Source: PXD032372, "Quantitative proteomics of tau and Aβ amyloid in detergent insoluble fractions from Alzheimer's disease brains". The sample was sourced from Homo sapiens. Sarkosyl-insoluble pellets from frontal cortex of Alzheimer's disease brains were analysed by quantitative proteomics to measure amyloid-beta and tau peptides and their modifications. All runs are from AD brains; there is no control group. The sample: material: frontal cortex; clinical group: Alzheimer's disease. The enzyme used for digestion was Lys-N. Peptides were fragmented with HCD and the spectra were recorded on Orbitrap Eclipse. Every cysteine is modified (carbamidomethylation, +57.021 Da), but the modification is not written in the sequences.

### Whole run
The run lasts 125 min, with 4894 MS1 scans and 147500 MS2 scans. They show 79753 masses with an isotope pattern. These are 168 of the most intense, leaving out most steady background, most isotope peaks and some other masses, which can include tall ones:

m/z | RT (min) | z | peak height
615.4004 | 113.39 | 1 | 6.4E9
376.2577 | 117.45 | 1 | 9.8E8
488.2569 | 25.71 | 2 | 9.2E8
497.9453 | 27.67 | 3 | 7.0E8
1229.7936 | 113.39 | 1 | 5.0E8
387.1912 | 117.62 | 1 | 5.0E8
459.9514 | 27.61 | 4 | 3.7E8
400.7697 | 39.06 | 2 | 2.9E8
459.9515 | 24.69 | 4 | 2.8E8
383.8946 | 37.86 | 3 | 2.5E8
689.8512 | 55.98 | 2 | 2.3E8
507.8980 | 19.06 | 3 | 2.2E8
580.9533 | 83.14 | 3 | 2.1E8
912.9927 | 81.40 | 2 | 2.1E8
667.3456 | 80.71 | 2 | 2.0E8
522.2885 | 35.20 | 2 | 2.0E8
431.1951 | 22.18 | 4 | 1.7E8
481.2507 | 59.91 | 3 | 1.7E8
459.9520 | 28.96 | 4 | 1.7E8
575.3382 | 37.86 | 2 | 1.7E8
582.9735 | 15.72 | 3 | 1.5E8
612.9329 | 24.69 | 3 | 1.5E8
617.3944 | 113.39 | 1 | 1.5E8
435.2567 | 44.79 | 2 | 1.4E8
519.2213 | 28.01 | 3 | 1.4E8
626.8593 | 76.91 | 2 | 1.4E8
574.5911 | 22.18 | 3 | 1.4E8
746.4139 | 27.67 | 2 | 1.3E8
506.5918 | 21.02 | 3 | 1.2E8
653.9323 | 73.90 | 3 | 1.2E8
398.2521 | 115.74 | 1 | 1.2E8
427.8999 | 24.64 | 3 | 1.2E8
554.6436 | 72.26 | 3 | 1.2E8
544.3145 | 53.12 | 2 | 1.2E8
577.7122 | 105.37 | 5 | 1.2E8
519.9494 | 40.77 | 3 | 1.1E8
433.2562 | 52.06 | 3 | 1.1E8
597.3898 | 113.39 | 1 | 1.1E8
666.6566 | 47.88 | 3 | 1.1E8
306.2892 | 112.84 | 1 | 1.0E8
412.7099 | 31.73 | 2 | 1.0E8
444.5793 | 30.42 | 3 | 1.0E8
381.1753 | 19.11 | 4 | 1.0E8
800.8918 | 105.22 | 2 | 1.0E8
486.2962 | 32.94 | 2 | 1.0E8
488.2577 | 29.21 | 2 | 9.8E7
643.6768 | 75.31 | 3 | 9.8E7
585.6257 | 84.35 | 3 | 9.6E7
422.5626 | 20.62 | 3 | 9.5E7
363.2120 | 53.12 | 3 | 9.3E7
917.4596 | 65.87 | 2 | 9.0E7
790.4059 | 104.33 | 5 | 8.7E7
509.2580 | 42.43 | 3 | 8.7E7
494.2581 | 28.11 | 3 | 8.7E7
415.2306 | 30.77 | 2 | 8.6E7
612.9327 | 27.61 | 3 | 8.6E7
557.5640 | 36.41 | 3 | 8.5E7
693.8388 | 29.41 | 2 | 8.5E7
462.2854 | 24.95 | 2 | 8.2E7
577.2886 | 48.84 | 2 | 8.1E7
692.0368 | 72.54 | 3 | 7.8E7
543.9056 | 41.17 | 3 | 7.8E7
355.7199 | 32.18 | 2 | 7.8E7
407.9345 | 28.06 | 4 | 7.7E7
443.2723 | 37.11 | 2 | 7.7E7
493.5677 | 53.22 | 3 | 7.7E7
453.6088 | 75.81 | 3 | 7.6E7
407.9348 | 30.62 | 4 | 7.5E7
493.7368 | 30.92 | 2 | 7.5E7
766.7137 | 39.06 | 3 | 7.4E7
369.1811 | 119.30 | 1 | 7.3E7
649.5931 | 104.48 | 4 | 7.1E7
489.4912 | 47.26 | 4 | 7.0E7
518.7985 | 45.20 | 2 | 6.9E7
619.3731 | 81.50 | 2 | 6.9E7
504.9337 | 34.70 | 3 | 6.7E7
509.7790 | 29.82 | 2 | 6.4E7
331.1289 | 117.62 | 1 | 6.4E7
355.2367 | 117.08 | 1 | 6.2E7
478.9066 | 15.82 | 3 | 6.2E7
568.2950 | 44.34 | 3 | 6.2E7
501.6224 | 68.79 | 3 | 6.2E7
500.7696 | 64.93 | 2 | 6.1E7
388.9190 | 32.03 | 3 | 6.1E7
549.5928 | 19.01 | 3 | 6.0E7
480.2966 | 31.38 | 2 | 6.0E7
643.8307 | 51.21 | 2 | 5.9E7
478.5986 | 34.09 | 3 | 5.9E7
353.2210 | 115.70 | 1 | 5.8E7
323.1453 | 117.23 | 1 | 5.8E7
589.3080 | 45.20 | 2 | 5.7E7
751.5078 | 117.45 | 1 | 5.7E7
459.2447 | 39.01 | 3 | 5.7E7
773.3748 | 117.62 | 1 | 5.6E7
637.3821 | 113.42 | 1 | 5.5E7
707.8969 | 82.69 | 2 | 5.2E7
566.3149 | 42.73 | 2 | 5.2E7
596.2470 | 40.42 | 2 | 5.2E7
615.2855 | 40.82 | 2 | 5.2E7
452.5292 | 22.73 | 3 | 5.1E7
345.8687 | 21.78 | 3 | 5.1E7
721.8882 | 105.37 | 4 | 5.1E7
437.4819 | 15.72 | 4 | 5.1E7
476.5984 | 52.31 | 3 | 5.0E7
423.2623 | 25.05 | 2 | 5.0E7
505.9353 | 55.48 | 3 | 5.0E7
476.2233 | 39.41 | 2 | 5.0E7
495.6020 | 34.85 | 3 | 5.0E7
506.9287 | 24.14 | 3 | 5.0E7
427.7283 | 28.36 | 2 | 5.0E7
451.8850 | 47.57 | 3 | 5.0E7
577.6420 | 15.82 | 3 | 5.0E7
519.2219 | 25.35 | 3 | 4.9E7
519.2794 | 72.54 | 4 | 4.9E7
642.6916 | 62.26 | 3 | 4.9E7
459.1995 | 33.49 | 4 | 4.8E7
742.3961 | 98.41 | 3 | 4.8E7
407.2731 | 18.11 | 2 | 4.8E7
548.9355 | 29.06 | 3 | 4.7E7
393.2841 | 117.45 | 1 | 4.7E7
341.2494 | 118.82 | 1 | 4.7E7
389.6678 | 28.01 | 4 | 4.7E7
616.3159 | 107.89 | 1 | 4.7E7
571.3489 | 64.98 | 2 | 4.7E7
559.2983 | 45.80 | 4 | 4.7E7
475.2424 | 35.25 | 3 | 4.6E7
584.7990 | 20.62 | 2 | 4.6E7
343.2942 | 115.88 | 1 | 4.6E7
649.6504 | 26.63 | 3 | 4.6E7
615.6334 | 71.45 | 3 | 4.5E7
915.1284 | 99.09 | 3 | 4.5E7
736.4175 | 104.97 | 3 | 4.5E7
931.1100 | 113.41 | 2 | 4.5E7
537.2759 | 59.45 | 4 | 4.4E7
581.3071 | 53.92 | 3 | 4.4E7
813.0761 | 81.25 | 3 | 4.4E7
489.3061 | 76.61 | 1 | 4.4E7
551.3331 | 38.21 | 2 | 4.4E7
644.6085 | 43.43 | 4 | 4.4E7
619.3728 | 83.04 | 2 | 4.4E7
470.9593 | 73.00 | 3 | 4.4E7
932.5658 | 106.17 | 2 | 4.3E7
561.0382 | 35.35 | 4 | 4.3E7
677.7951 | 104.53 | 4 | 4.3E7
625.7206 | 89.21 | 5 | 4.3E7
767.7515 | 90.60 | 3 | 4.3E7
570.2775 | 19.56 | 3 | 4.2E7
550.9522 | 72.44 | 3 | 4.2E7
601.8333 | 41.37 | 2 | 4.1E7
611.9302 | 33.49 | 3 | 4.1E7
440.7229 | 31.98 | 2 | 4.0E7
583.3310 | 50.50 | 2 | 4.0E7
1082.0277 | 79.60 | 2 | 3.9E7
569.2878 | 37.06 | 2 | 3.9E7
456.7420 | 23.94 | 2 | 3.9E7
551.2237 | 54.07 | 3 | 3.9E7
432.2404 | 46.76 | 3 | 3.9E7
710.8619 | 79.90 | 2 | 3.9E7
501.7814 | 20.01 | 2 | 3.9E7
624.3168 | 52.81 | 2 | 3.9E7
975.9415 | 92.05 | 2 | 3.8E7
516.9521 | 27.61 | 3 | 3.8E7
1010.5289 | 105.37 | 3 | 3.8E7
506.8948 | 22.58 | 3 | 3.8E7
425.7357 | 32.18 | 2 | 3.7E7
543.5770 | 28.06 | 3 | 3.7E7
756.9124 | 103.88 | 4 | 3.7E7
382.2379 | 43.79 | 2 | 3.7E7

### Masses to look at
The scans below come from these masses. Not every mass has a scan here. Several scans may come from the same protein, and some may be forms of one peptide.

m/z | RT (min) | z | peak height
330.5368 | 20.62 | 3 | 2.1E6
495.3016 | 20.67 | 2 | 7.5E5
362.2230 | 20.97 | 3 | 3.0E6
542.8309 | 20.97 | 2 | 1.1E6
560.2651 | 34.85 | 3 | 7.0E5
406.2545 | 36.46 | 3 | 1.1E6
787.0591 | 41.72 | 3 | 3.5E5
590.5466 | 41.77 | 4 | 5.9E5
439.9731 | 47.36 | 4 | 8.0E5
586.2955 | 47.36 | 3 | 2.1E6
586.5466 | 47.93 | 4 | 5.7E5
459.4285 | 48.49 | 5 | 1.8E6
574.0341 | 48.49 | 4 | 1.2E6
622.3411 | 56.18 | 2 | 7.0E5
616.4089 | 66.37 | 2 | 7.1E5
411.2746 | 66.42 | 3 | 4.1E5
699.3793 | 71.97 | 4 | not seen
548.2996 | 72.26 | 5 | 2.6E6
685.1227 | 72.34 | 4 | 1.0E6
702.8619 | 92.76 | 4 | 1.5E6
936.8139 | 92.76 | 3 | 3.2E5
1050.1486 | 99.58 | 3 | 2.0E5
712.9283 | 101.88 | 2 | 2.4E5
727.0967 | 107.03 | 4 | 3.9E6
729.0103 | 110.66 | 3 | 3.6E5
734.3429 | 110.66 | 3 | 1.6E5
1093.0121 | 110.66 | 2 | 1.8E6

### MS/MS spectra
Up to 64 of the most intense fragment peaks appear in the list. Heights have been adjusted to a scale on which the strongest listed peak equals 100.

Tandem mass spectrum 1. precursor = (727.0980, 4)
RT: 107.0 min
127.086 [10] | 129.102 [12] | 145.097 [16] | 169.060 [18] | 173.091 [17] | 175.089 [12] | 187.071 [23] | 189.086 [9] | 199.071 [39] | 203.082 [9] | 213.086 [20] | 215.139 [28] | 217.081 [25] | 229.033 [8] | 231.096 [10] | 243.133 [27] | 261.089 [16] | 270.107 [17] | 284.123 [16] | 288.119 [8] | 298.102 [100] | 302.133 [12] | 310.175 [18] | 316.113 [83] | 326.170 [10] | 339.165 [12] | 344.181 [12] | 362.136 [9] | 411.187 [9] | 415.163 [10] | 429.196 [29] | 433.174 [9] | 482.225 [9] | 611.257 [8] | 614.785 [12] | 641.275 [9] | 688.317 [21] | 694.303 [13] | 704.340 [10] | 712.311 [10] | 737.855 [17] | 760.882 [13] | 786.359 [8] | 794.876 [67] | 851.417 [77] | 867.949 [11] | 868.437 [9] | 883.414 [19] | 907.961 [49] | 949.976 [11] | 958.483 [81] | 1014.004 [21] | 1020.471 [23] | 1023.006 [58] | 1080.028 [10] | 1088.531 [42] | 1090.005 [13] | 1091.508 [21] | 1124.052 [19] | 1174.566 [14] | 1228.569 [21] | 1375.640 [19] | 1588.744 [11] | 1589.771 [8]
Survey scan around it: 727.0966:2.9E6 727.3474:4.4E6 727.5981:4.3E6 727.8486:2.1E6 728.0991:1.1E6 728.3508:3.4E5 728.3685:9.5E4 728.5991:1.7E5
Identified fragments:
310.175	y2
482.225	y4
883.414	y8
1020.471	y9
1091.508	y10
1228.569	y11
614.785	y11^2+
1375.640	y12
688.317	y12^2+
737.855	y13^2+
1588.744	y14
794.876	y14^2+
851.417	y15^2+
907.961	y16^2+
958.483	y17^2+
1023.006	y18^2+
1088.531	y19^2+
1124.052	y20^2+
1174.566	y21^2+
187.071	b2
316.113	b3
429.196	b4
786.359	y14-17^2+
949.976	y17-17^2+
1014.004	y18-18^2+
169.060	b2-18
298.102	b3-18
411.187	b4-18
641.275	b6-18
712.311	b7-18
288.119	a3
145.097	internal TA-28
173.091	internal TA
189.086	internal SE-28
199.071	internal SE-18
213.086	internal ET-18
215.139	internal TL
217.081	internal SE
231.096	internal ET
243.133	internal EL
261.089	internal ME
284.123	internal ETA-18
302.133	internal ETA
326.170	internal LET-18
344.181	internal LET
362.136	internal MET
433.174	internal ETAM
Candidate sequences:
  [Acetyl]-GSELETAMETLINVFHAHSGKEGDKY (99%)
Protein: Protein S100-A1 (S100A1, P23297)

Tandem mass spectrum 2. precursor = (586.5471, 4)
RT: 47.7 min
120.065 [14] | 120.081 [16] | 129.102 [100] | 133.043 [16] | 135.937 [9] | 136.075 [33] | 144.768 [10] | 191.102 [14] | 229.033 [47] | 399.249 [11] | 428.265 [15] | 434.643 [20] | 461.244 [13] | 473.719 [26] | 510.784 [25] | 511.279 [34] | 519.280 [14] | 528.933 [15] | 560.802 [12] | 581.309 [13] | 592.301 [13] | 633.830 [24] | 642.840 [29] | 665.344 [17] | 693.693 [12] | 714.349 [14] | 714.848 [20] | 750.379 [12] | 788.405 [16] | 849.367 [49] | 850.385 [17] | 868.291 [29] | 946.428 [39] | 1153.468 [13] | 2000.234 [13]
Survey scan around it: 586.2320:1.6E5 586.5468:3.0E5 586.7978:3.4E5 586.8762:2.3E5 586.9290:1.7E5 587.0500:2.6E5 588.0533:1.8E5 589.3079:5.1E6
Identified fragments:
120.065	y1
849.367	y7
946.428	y8
473.719	y8^2+
461.244	b8^2+
510.784	b9^2+
642.840	b11^2+
633.830	b11-18^2+
136.075	imm(Y)
Candidate sequences:
  KGQPREPQVYTLPPSREEMT (90%)
Protein: Immunoglobulin heavy constant gamma 2 (IGHG2, P01859) (or a close relative)

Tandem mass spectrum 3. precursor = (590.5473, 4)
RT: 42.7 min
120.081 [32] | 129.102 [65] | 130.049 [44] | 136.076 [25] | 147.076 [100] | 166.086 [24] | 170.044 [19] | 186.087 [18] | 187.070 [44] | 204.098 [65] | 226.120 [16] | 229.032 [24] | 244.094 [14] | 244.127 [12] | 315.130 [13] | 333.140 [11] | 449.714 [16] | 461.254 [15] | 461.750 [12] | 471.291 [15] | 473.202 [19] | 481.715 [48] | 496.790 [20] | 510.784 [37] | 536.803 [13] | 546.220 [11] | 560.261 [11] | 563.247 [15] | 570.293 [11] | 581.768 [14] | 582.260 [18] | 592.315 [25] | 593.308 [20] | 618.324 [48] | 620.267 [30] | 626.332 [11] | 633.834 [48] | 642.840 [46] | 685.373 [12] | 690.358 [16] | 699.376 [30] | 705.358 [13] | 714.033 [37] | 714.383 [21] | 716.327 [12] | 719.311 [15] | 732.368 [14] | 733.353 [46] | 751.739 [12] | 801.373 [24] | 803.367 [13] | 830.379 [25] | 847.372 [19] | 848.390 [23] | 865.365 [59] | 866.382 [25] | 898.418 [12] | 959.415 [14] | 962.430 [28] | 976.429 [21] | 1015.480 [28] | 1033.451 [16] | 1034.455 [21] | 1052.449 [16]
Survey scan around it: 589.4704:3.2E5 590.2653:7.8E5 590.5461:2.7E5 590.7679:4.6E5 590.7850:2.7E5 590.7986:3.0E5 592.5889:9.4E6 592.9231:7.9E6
Relative to scan 2, the neutral mass is about 16.00 Da heavier. Recurring here: scan 2's b8^2+, b9^2+ and b11^2+. Moved by the same mass, divided by the ion's charge: scan 2's y7 to 865.365, y8 to 962.430, y8^2+ to 481.715.
Identified fragments:
865.365	y7
962.430	y8
481.715	y8^2+
461.254	b8^2+
510.784	b9^2+
592.315	b10^2+
642.840	b11^2+
699.376	b12^2+
801.373	y7-64
847.372	y7-18
473.202	y8-17^2+
633.834	b11-18^2+
136.076	imm(Y)
Candidate sequences:
  KGQPREPQVYTLPPSREEM[Oxidation]T (90%)
Protein: Immunoglobulin heavy constant gamma 2 (IGHG2, P01859) (or a close relative)

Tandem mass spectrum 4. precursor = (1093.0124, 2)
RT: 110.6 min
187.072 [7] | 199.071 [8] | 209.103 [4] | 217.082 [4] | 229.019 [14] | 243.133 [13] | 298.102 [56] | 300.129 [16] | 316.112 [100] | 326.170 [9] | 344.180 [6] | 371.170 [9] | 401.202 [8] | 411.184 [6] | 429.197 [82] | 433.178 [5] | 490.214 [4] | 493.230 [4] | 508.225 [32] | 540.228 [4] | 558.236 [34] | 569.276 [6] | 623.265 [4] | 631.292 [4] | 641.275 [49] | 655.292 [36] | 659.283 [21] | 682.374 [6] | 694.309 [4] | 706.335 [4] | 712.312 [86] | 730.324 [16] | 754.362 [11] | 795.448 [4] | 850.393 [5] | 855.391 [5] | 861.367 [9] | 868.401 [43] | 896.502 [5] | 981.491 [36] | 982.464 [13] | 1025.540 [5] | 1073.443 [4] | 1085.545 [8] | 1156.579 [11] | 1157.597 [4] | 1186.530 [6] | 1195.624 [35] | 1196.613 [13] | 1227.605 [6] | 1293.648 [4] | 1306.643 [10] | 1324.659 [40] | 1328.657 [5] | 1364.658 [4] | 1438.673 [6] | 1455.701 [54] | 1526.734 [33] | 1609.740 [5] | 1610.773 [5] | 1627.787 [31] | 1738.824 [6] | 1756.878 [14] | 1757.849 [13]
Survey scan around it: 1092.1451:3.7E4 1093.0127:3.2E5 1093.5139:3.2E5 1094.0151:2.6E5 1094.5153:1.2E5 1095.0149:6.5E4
Relative to scan 1, this peptide measures about 720.35 Da lighter. Recurring here: scan 1's b2, b3 and b4. Shifted by that mass: that scan's y11 to 508.225 (y5 here), y12 to 655.292 (y6 here), y14 to 868.401 (y8 here).
Identified fragments:
300.129	y3
371.170	y4
508.225	y5
655.292	y6
754.362	y7
868.401	y8
981.491	y9
1195.624	y11
1324.659	y12
1455.701	y13
1526.734	y14
1627.787	y15
187.072	b2
316.112	b3
429.197	b4
558.236	b5
659.283	b6
730.324	b7
861.367	b8
490.214	y5-18
850.393	y8-18
1306.643	y12-18
1438.673	y13-17
1610.773	y15-17
1738.824	y16-18
298.102	b3-18
411.184	b4-18
540.228	b5-18
641.275	b6-18
712.312	b7-18
1073.443	b10-18
1186.530	b11-18
401.202	a4
631.292	a6
199.071	internal SE-18
209.103	internal HA
217.082	internal SE
243.133	internal EL
326.170	internal LET-18
344.180	internal LET
493.230	internal FHAH
Candidate sequences:
  [Acetyl]-GSELETAMETLINVFHAHSG (99%)
Protein: Protein S100-A1 (S100A1, P23297)

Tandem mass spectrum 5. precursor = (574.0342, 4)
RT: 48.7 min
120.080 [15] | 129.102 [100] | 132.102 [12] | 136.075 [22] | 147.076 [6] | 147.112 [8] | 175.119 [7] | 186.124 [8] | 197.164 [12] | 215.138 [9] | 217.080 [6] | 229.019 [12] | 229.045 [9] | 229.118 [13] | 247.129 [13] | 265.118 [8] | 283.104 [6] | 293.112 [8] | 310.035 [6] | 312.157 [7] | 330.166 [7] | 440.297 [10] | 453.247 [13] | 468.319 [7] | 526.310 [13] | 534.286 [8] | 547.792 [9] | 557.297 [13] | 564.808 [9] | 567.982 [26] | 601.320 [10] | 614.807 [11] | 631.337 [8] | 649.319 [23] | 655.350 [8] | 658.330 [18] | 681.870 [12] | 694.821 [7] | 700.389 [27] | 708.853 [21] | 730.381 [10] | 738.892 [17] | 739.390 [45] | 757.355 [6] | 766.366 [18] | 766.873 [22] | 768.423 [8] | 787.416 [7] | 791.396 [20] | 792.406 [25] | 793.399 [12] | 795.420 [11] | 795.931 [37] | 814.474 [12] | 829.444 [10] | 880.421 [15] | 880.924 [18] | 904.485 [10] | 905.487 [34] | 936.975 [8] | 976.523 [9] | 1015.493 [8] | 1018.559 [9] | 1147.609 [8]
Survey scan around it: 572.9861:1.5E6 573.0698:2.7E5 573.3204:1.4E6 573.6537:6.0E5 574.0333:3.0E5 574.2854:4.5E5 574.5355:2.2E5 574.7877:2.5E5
Identified fragments:
175.119	y1
526.310	y4
655.350	y5
905.487	y7
453.247	y7^2+
976.523	y8
557.297	y9^2+
614.807	y10^2+
658.330	y11^2+
708.853	y12^2+
766.366	y13^2+
880.421	y15^2+
936.975	y16^2+
534.286	b4
649.319	b5
694.821	b12^2+
186.124	y3-18^2+
757.355	y13-18^2+
312.157	internal LDT-18
330.166	internal LDT
136.075	imm(Y)
766.873	y13^2+ 13C
880.924	y15^2+ 13C
Candidate sequences:
  KYEIDLDTSDHAHLEHITR (99%)
Protein: ATP-dependent 6-phosphofructokinase, muscle type (PFKM, P08237)

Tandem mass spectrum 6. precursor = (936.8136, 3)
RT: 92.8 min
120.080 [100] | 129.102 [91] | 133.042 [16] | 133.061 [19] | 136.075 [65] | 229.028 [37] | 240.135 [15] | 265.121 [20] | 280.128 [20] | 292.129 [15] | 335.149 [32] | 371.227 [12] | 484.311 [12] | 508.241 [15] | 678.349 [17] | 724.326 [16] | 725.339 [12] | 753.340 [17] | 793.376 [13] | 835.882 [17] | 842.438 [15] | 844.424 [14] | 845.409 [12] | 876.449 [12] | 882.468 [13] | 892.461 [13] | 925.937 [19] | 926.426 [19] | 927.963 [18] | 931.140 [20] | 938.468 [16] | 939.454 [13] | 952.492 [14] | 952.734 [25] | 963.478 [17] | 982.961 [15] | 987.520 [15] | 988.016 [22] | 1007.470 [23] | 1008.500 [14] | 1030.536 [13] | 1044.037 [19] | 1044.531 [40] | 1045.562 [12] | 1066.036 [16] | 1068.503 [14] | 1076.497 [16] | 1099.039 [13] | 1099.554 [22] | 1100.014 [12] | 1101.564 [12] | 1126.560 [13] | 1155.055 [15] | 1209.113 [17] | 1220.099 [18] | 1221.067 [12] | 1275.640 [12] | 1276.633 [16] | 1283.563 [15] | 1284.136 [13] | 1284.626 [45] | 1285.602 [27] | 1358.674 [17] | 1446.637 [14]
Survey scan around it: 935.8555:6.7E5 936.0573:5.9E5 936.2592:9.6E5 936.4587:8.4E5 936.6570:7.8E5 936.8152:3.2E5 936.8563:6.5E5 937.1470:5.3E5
Identified fragments:
265.121	y2
508.241	y4
678.349	y6
793.376	y7
1007.470	y9
725.339	y13^2+
1099.039	y20^2+
371.227	b3
484.311	b4
1066.036	b19^2+
1101.564	b20^2+
240.135	b2-18
931.140	precursor-17^3+
292.129	internal SGF
120.080	imm(F)
Candidate sequences:
  KELLQTELSGFLDAQKDVDAVDKVM[Oxidation] (90%)
Protein: Protein S100-A1 (S100A1, P23297)

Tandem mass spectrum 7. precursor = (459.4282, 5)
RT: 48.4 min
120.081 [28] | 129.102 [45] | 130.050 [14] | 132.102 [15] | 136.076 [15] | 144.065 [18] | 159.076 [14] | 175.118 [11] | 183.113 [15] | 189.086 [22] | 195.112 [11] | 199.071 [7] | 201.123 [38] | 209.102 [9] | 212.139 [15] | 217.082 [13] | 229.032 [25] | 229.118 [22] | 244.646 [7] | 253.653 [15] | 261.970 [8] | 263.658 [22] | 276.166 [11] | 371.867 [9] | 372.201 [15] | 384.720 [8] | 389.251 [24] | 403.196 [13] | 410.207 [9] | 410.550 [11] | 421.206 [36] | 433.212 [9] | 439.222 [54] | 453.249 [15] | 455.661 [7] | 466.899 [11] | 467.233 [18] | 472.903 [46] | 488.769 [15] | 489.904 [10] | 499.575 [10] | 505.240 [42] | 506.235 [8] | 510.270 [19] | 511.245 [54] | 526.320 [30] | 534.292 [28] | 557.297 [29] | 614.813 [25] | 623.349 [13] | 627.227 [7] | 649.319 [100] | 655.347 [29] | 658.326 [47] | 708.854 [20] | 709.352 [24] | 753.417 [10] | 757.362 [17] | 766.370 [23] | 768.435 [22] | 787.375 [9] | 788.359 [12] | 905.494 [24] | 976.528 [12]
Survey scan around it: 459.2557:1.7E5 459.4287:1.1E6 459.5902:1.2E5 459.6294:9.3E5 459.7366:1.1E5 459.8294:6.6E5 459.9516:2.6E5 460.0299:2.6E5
The same neutral mass as scan 5, at another charge and at about the same time. Shared peaks include scan 5's y7, y7^2+, y8, y9^2+, y10^2+, y11^2+, y12^2+ and y13^2+.
Identified fragments:
175.118	y1
276.166	y2
389.251	y3
263.658	y4^2+
655.347	y5
768.435	y6
384.720	y6^2+
905.494	y7
453.249	y7^2+
976.528	y8
488.769	y8^2+
557.297	y9^2+
371.867	y9^3+
614.813	y10^2+
410.207	y10^3+
658.326	y11^2+
708.854	y12^2+
472.903	y12^3+
766.370	y13^2+
511.245	y13^3+
421.206	b3
534.292	b4
649.319	b5
439.222	b7^2+
757.362	y13-18^2+
403.196	b3-18
189.086	internal TS
199.071	internal DT-18
201.123	internal ID-28
209.102	internal HA
217.082	internal DT
229.118	internal ID
136.076	imm(Y)
709.352	y12^2+ 13C
Candidate sequences:
  KYEIDLDTSDHAHLEHITR (99%)
Protein: ATP-dependent 6-phosphofructokinase, muscle type (PFKM, P08237)

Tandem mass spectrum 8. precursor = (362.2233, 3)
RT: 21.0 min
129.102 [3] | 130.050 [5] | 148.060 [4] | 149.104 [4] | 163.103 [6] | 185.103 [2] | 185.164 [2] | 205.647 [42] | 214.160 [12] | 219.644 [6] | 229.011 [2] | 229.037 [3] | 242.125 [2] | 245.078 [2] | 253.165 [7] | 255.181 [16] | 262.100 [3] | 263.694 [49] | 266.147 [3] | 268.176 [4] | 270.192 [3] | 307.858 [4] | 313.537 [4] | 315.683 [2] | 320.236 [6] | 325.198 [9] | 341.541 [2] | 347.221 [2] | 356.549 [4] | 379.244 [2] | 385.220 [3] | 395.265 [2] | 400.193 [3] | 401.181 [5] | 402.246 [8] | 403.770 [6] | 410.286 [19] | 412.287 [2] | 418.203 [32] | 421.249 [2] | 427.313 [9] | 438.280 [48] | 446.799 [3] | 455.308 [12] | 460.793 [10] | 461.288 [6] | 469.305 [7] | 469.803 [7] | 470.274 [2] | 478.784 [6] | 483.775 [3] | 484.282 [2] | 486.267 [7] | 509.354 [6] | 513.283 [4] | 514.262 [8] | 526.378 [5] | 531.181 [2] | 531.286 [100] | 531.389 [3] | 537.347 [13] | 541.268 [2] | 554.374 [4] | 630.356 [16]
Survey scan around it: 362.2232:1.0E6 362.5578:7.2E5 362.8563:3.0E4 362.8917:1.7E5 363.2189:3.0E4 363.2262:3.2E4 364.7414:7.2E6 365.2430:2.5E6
Identified fragments:
148.060	y1
262.100	y2
418.203	y3
531.286	y4
266.147	y4^2+
630.356	y5
315.683	y5^2+
478.784	y8^2+
455.308	b4
554.374	b5
412.287	b7^2+
469.305	b8^2+
130.050	y1-18
245.078	y2-17
400.193	y3-18
401.181	y3-17
513.283	y4-18
514.262	y4-17
470.274	y8-17^2+
268.176	b2-17
325.198	b3-17
163.103	b3-17^2+
438.280	b4-17
219.644	b4-17^2+
537.347	b5-17
403.770	b7-17^2+
460.793	b8-17^2+
427.313	a4
526.378	a5
356.549	precursor-17^3+
270.192	internal LR
469.803	b8^2+ 13C
Candidate sequences:
  KRGLVLRNE (99%)
Protein: ATP-dependent 6-phosphofructokinase, muscle type (PFKM, P08237)

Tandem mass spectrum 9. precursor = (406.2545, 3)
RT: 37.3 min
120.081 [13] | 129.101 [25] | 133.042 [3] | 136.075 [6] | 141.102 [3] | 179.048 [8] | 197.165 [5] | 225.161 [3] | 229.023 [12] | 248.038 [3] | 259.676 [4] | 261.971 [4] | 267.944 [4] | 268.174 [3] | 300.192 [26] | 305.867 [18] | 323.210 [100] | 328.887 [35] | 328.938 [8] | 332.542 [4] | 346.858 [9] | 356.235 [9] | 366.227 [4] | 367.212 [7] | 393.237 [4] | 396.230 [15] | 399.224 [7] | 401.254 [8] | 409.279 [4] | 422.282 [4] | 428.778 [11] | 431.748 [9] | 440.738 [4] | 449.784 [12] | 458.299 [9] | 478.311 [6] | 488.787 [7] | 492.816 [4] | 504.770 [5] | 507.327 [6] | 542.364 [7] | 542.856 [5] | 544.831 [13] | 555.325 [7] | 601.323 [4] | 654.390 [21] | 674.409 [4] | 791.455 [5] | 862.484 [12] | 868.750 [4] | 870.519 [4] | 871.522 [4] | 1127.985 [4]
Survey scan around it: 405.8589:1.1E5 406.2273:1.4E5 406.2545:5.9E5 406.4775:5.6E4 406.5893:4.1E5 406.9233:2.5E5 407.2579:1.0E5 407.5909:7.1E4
Identified fragments:
399.224	y4
555.325	y5
654.390	y6
791.455	y7
396.230	y7^2+
862.484	y8
431.748	y8^2+
544.831	y10^2+
458.299	b8^2+
225.161	b2-17
409.279	b4-17
323.210	b6-17^2+
401.254	b7-17^2+
449.784	b8-17^2+
393.237	internal HVR
Candidate sequences:
  KLLAHVRPPVS (99%)
Protein: ATP-dependent 6-phosphofructokinase, muscle type (PFKM, P08237)

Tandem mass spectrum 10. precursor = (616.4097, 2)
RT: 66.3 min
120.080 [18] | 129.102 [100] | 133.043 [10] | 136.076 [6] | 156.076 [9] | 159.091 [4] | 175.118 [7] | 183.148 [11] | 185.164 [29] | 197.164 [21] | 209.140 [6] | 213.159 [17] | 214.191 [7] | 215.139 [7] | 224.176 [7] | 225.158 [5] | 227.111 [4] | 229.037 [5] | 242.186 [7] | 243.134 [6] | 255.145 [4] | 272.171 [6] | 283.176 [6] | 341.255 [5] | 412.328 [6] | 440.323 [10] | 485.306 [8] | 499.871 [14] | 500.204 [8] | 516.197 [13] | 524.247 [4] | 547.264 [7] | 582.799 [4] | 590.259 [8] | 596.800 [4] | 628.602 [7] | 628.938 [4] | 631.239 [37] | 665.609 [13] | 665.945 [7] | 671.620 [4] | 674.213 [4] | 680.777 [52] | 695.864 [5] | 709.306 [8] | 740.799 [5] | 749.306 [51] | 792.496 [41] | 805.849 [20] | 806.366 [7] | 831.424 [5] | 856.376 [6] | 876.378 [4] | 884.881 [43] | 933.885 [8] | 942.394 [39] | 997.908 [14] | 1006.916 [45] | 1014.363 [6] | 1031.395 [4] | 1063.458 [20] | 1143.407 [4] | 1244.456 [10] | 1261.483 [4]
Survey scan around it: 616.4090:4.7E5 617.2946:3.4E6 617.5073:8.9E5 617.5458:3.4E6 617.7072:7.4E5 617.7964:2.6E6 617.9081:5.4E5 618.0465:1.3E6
Identified fragments:
485.306	y5
792.496	y8
242.186	b2
341.255	b3
440.323	b4
224.176	b2-18
225.158	b2-17
214.191	a2
412.328	a4
Candidate sequences:
  KIVVPPLPGKAL (90%)
Protein: Sorting nexin-12 (SNX12, Q9UMY4)

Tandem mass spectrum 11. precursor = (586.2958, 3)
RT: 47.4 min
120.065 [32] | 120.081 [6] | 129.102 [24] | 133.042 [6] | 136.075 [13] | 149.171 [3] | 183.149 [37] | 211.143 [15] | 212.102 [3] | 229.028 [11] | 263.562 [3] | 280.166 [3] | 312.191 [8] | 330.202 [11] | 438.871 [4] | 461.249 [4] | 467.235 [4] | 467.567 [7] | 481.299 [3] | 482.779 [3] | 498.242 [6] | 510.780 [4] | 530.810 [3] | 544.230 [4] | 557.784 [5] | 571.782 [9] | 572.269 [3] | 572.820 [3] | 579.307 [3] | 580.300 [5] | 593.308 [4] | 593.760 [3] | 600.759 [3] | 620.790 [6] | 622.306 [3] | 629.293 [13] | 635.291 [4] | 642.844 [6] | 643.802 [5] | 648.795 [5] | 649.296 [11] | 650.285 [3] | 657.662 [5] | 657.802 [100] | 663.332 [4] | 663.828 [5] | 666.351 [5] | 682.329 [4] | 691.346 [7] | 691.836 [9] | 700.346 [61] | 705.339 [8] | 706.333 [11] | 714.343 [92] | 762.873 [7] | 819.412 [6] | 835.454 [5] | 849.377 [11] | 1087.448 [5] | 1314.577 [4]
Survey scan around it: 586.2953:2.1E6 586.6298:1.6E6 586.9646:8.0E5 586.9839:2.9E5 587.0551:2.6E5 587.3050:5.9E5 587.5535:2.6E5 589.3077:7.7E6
Identified fragments:
120.065	y1
330.202	y3
835.454	b7
498.242	b8^2+
571.782	b9^2+
629.293	b10^2+
1314.577	b11
657.802	b11^2+
714.343	b12^2+
762.873	b13^2+
819.412	b14^2+
312.191	y3-18
211.143	b2-17
648.795	b11-18^2+
649.296	b11-17^2+
705.339	b12-18^2+
580.300	precursor-18^3+
120.081	imm(F)
133.042	imm(C(cam))
Candidate sequences:
  KVANREHCFDGIPIT (99%)
Protein: Coronin-2B (CORO2B, Q9UQ03)

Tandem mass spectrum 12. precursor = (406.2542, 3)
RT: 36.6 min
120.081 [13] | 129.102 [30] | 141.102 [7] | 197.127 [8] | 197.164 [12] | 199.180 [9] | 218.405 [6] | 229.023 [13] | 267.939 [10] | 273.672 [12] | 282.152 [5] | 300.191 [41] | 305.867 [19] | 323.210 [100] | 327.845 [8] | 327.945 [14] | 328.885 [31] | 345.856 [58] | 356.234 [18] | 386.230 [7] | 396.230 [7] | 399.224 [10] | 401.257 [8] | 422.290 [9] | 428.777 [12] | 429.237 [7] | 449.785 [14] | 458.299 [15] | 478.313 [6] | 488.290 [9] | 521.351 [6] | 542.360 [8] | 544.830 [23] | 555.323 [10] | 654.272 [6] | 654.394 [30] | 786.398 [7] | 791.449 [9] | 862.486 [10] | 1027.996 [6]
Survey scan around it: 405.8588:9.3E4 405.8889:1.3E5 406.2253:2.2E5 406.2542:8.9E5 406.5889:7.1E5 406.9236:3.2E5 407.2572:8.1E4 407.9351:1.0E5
Same precursor as scan 9. Shared peaks include that scan's b8^2+, y4, y5, y6, y7, y7^2+, y8 and y10^2+.
Identified fragments:
399.224	y4
555.323	y5
654.394	y6
791.449	y7
396.230	y7^2+
862.486	y8
488.290	y9^2+
544.830	y10^2+
458.299	b8^2+
273.672	b5-17^2+
323.210	b6-17^2+
401.257	b7-17^2+
449.785	b8-17^2+
197.127	internal PV
Candidate sequences:
  KLLAHVRPPVS (99%)
Protein: ATP-dependent 6-phosphofructokinase, muscle type (PFKM, P08237)

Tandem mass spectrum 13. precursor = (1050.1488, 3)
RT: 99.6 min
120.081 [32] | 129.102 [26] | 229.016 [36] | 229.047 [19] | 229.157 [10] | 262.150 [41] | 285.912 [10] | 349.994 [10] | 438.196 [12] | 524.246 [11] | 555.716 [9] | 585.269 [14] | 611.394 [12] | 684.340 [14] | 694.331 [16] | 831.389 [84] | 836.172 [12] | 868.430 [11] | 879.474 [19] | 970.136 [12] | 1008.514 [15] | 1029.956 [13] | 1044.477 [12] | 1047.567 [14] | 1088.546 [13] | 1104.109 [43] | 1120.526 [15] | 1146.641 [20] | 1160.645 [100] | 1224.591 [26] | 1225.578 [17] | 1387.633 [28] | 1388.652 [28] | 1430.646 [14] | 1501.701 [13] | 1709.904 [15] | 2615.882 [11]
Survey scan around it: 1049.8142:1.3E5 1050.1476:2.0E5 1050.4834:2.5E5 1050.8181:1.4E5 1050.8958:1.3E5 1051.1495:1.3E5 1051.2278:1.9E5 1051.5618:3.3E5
Identified fragments:
262.150	y2
524.246	y4
879.474	y8
1008.514	y9
1224.591	y11
1387.633	y12
694.331	y12^2+
1120.526	y10-17
120.081	imm(F)
Candidate sequences:
  KCNENYTTDFIFNLYSEEGKGIFDSR picked at isotope +1 (55%)
  another sequence or form (45%)
Protein: ATP-dependent 6-phosphofructokinase, muscle type (PFKM, P08237), if the peptide is right

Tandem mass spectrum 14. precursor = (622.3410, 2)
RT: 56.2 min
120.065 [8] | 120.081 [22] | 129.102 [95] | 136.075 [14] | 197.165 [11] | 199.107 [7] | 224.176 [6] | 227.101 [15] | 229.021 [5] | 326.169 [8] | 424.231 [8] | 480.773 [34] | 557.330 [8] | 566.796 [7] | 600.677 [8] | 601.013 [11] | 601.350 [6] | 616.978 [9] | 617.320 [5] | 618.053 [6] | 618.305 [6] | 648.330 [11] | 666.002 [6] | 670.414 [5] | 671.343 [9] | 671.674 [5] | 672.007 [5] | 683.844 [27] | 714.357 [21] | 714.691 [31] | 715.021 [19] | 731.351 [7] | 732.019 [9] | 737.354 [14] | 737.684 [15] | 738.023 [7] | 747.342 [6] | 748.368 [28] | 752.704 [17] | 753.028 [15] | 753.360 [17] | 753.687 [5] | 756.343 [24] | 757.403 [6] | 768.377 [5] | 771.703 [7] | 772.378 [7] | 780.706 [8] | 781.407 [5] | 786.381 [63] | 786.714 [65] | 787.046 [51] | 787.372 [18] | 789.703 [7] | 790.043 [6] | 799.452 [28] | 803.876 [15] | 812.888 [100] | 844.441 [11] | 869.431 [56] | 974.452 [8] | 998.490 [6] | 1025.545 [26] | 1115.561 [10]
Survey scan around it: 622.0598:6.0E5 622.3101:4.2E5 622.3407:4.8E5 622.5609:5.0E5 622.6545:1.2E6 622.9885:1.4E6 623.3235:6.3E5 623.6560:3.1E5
Identified fragments:
120.065	y1
1115.561	y10
557.330	b5
670.414	b6
799.452	b7
1025.545	b9
Candidate sequences:
  KTVEVLEPEVT (90%)
Protein: Cytoplasmic FMR1-interacting protein 2 (CYFIP2, Q96F07) (or a close relative)

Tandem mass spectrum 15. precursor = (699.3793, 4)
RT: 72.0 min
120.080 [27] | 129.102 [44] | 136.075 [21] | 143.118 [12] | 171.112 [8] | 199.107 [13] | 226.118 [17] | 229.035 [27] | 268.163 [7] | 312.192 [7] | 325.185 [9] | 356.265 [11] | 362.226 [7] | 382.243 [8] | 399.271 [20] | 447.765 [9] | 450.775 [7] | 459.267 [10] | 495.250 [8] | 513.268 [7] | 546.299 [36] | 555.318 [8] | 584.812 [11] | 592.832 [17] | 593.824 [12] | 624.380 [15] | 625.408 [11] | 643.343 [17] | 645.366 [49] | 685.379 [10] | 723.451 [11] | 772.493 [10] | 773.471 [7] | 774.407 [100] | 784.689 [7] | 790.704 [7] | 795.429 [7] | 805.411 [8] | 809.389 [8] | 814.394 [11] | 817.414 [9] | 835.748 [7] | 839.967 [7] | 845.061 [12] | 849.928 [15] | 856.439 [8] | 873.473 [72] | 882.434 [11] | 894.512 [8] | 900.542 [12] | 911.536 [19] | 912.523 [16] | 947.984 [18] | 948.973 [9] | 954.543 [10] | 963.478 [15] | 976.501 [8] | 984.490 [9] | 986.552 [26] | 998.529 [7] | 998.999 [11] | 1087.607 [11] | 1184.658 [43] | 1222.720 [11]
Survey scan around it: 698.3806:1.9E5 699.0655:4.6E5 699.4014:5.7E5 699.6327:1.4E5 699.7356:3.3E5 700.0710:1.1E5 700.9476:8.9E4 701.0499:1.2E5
Identified fragments: none
Candidate sequences: no reliable match

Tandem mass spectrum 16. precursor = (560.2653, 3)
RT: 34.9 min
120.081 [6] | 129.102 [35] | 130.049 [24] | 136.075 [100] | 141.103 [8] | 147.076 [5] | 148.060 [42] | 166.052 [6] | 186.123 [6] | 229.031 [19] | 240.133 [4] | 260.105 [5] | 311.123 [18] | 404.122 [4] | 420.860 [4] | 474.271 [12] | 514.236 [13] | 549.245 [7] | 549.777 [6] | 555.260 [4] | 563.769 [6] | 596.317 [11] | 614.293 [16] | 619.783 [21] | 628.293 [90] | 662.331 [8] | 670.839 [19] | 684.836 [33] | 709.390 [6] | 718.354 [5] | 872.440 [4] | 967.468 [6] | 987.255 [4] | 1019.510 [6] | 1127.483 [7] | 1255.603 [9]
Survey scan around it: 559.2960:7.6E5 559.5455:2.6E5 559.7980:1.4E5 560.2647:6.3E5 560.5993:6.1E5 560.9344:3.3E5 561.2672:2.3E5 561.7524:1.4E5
Identified fragments:
148.060	y1
311.123	y2
1019.510	y8
514.236	b8^2+
563.769	b9^2+
628.293	b10^2+
684.836	b11^2+
130.049	y1-18
555.260	b9-17^2+
619.783	b10-17^2+
404.122	internal CNE
136.075	imm(Y)
Candidate sequences:
  KCNEQPNRVEIYE (99%)
Protein: Cytoplasmic FMR1-interacting protein 2 (CYFIP2, Q96F07) (or a close relative)

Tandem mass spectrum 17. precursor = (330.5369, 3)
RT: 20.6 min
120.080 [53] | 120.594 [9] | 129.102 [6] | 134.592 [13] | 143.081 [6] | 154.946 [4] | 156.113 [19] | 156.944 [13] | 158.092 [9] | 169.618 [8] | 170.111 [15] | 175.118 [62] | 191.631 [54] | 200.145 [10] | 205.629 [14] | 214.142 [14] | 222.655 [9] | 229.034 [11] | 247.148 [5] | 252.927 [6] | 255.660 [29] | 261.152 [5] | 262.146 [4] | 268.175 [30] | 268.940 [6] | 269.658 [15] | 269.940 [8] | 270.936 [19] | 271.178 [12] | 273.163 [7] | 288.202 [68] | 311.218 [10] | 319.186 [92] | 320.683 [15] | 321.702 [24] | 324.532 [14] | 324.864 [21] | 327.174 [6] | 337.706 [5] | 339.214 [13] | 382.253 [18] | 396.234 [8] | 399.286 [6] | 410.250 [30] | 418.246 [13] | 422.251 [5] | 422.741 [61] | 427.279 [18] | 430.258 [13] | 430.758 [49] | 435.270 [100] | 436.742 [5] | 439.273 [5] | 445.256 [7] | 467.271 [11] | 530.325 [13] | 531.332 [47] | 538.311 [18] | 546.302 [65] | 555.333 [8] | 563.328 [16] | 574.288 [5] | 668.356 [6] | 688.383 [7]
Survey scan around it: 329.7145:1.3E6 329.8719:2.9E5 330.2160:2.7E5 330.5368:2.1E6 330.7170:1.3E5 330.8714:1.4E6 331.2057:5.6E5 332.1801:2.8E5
Identified fragments:
175.118	y1
288.202	y2
435.270	y3
563.328	y4
427.279	b4
214.142	b4^2+
555.333	b5
158.092	y1-17
271.178	y2-17
418.246	y3-17
546.302	y4-17
422.741	y7-17^2+
268.175	b2-17
134.592	b2-17^2+
339.214	b3-17
169.618	b3-18^2+
170.111	b3-17^2+
410.250	b4-17
205.629	b4-17^2+
538.311	b5-17
269.658	b5-17^2+
324.532	precursor-18^3+
324.864	precursor-17^3+
143.081	internal AA
120.080	imm(F)
Candidate sequences:
  KRAAQFLR (99%)
Protein: Cytoplasmic FMR1-interacting protein 2 (CYFIP2, Q96F07) (or a close relative)

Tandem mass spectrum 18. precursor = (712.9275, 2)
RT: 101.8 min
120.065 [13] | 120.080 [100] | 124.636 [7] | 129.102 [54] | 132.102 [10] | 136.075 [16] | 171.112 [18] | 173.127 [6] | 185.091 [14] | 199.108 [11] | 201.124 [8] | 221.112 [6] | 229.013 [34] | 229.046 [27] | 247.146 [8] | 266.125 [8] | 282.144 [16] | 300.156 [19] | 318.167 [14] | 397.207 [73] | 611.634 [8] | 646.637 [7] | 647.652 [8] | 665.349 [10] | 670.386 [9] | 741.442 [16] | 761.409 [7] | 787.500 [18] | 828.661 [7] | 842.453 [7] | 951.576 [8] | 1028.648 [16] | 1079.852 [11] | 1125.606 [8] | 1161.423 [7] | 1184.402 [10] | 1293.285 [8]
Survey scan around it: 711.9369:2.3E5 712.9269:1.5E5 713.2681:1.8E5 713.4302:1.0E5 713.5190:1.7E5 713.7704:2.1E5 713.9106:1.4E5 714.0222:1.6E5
Identified fragments:
300.156	y3
397.207	y4
787.500	b7
1028.648	b9
185.091	y2-18
282.144	y3-18
120.080	imm(F)
Candidate sequences:
  KALTFLLLQPPSP (90%)
Protein: WD repeat-containing protein 7 (WDR7, Q9Y4E6)

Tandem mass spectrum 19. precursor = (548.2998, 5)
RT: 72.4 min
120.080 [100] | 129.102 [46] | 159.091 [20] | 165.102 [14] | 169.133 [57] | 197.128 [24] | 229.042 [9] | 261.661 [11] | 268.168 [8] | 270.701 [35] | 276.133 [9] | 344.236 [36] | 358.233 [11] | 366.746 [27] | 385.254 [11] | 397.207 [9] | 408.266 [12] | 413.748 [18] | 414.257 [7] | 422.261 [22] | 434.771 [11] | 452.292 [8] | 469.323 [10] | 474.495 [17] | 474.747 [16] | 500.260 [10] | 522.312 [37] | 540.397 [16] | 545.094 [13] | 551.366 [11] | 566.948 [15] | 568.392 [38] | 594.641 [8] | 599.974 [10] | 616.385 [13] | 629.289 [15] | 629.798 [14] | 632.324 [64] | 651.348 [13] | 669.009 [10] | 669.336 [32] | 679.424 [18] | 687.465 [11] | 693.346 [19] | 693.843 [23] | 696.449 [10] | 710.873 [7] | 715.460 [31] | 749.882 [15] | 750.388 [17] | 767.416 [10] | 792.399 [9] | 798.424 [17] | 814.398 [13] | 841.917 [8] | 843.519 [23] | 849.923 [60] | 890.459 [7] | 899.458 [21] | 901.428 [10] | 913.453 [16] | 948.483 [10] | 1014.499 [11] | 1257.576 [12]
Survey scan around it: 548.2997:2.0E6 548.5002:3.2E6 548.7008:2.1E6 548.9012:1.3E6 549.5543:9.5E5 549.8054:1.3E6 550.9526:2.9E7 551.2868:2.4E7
Identified fragments:
385.254	y3
522.312	y4
261.661	y4^2+
651.348	y5
798.424	y6
913.453	y7
1014.499	y8
1257.576	y10
629.289	y10^2+
693.346	y11^2+
749.882	y12^2+
500.260	y12^3+
814.398	y13^2+
849.923	y14^2+
566.948	y14^3+
899.458	y15^2+
599.974	y15^3+
632.324	y16^3+
469.323	b4
568.392	b5
715.460	b6
358.233	b6^2+
843.519	b7
422.261	b7^2+
890.459	y15-18^2+
452.292	b4-17
551.366	b5-17
413.748	b7-17^2+
540.397	a5
687.465	a6
169.133	internal PV-28
197.128	internal PV
276.133	internal FQ
397.207	internal PVAE
120.080	imm(F)
693.843	y11^2+ 13C
750.388	y12^2+ 13C
Candidate sequences:
  KRALVFQPVAELKDQTDFEHRIP (99%)
Protein: ATP-dependent 6-phosphofructokinase, muscle type (PFKM, P08237)

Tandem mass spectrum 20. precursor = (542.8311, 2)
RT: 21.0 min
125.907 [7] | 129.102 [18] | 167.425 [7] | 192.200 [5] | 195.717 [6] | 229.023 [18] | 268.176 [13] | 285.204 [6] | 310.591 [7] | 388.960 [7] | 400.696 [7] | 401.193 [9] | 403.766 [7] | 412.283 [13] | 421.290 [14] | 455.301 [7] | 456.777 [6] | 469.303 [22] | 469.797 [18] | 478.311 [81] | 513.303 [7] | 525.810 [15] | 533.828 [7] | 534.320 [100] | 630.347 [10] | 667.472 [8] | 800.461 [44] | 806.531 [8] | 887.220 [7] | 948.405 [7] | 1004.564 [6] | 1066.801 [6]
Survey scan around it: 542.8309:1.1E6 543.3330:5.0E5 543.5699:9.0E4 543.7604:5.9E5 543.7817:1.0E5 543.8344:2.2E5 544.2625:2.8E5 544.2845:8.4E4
The same neutral mass as scan 8, in a different charge state and at about the same time. Shared peaks include that scan's b4, b7^2+, b8^2+ and y5.
Identified fragments:
630.347	y5
800.461	y7
285.204	b2
455.301	b4
667.472	b6
412.283	b7^2+
469.303	b8^2+
268.176	b2-17
806.531	b7-17
403.766	b7-17^2+
533.828	precursor-18^2+
534.320	precursor-17^2+
Candidate sequences:
  KRGLVLRNE (99%)
Protein: ATP-dependent 6-phosphofructokinase, muscle type (PFKM, P08237)

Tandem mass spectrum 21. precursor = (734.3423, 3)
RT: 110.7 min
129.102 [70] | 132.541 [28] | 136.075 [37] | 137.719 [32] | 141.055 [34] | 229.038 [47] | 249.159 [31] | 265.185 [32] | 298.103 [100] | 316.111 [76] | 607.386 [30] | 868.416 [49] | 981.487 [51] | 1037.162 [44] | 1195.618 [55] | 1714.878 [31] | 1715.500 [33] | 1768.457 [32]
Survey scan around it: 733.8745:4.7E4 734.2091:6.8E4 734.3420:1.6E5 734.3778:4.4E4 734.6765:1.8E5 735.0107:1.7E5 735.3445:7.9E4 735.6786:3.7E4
Compared with scan 4, this peptide measures about 15.99 Da heavier. Recurring here: scan 4's b3, y8, y9 and y11.
Identified fragments:
868.416	y8
981.487	y9
1195.618	y11
316.111	b3
298.103	b3-18
Candidate sequences:
  [Acetyl]-GSELETAM[Oxidation]ETLINVFHAHSG (60%)
  another sequence or form (40%)
Protein: Protein S100-A1 (S100A1, P23297), if the peptide is right

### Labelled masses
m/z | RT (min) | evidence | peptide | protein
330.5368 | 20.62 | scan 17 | KRAAQFLR | CYFIP2 (or a close relative)
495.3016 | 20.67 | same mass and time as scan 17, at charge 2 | KRAAQFLR | CYFIP2 (or a close relative)
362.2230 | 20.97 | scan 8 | KRGLVLRNE | PFKM
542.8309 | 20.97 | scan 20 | KRGLVLRNE | PFKM
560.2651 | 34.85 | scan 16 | KCNEQPNRVEIYE | CYFIP2 (or a close relative)
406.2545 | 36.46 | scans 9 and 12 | KLLAHVRPPVS | PFKM
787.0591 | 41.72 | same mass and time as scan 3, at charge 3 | KGQPREPQVYTLPPSREEM[Oxidation]T | IGHG2 (or a close relative)
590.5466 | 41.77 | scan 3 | KGQPREPQVYTLPPSREEM[Oxidation]T | IGHG2 (or a close relative)
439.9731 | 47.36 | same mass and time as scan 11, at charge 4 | KVANREHCFDGIPIT | CORO2B
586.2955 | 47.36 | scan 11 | KVANREHCFDGIPIT | CORO2B
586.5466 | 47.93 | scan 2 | KGQPREPQVYTLPPSREEMT | IGHG2 (or a close relative)
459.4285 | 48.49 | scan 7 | KYEIDLDTSDHAHLEHITR | PFKM
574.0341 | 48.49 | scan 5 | KYEIDLDTSDHAHLEHITR | PFKM
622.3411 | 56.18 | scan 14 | KTVEVLEPEVT | CYFIP2 (or a close relative)
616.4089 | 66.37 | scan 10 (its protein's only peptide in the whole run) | KIVVPPLPGKAL | SNX12 (rests on one peptide)
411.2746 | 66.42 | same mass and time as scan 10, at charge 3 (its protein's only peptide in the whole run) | KIVVPPLPGKAL | SNX12 (rests on one peptide)
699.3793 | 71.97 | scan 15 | unassigned | -
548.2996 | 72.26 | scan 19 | KRALVFQPVAELKDQTDFEHRIP | PFKM
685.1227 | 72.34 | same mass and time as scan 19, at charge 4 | KRALVFQPVAELKDQTDFEHRIP | PFKM
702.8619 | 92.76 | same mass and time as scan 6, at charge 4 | KELLQTELSGFLDAQKDVDAVDKVM[Oxidation] | S100A1
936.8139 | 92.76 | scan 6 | KELLQTELSGFLDAQKDVDAVDKVM[Oxidation] | S100A1
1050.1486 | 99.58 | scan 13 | KCNENYTTDFIFNLYSEEGKGIFDSR picked at isotope +1 (uncertain) | PFKM, if the peptide is right
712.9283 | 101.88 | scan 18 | KALTFLLLQPPSP | WDR7
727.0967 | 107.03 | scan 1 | [Acetyl]-GSELETAMETLINVFHAHSGKEGDKY | S100A1
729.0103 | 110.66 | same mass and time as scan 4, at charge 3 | [Acetyl]-GSELETAMETLINVFHAHSG | S100A1
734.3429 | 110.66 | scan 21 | [Acetyl]-GSELETAM[Oxidation]ETLINVFHAHSG (uncertain) | S100A1, if the peptide is right
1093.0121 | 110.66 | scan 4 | [Acetyl]-GSELETAMETLINVFHAHSG | S100A1

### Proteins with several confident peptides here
- Scans 1, 4 and 6: 3 peptides of Protein S100-A1 (S100A1, P23297). These scans cover residues 2-27 and 35-59 of its 94 residues. Scan 21 may belong here too.
- Scans 5, 7, 8, 9, 12, 19 and 20: 4 peptides of ATP-dependent 6-phosphofructokinase, muscle type (PFKM, P08237). These scans cover residues 386-396, 621-629, 715-737 and 754-772 of its 780 residues. Scan 13 may belong here too.
- Scans 14, 16 and 17: 3 peptides of Cytoplasmic FMR1-interacting protein 2 (CYFIP2, Q96F07). These scans cover residues 97-120 and 189-196 of its 1278 residues. Each could also come from a close relative.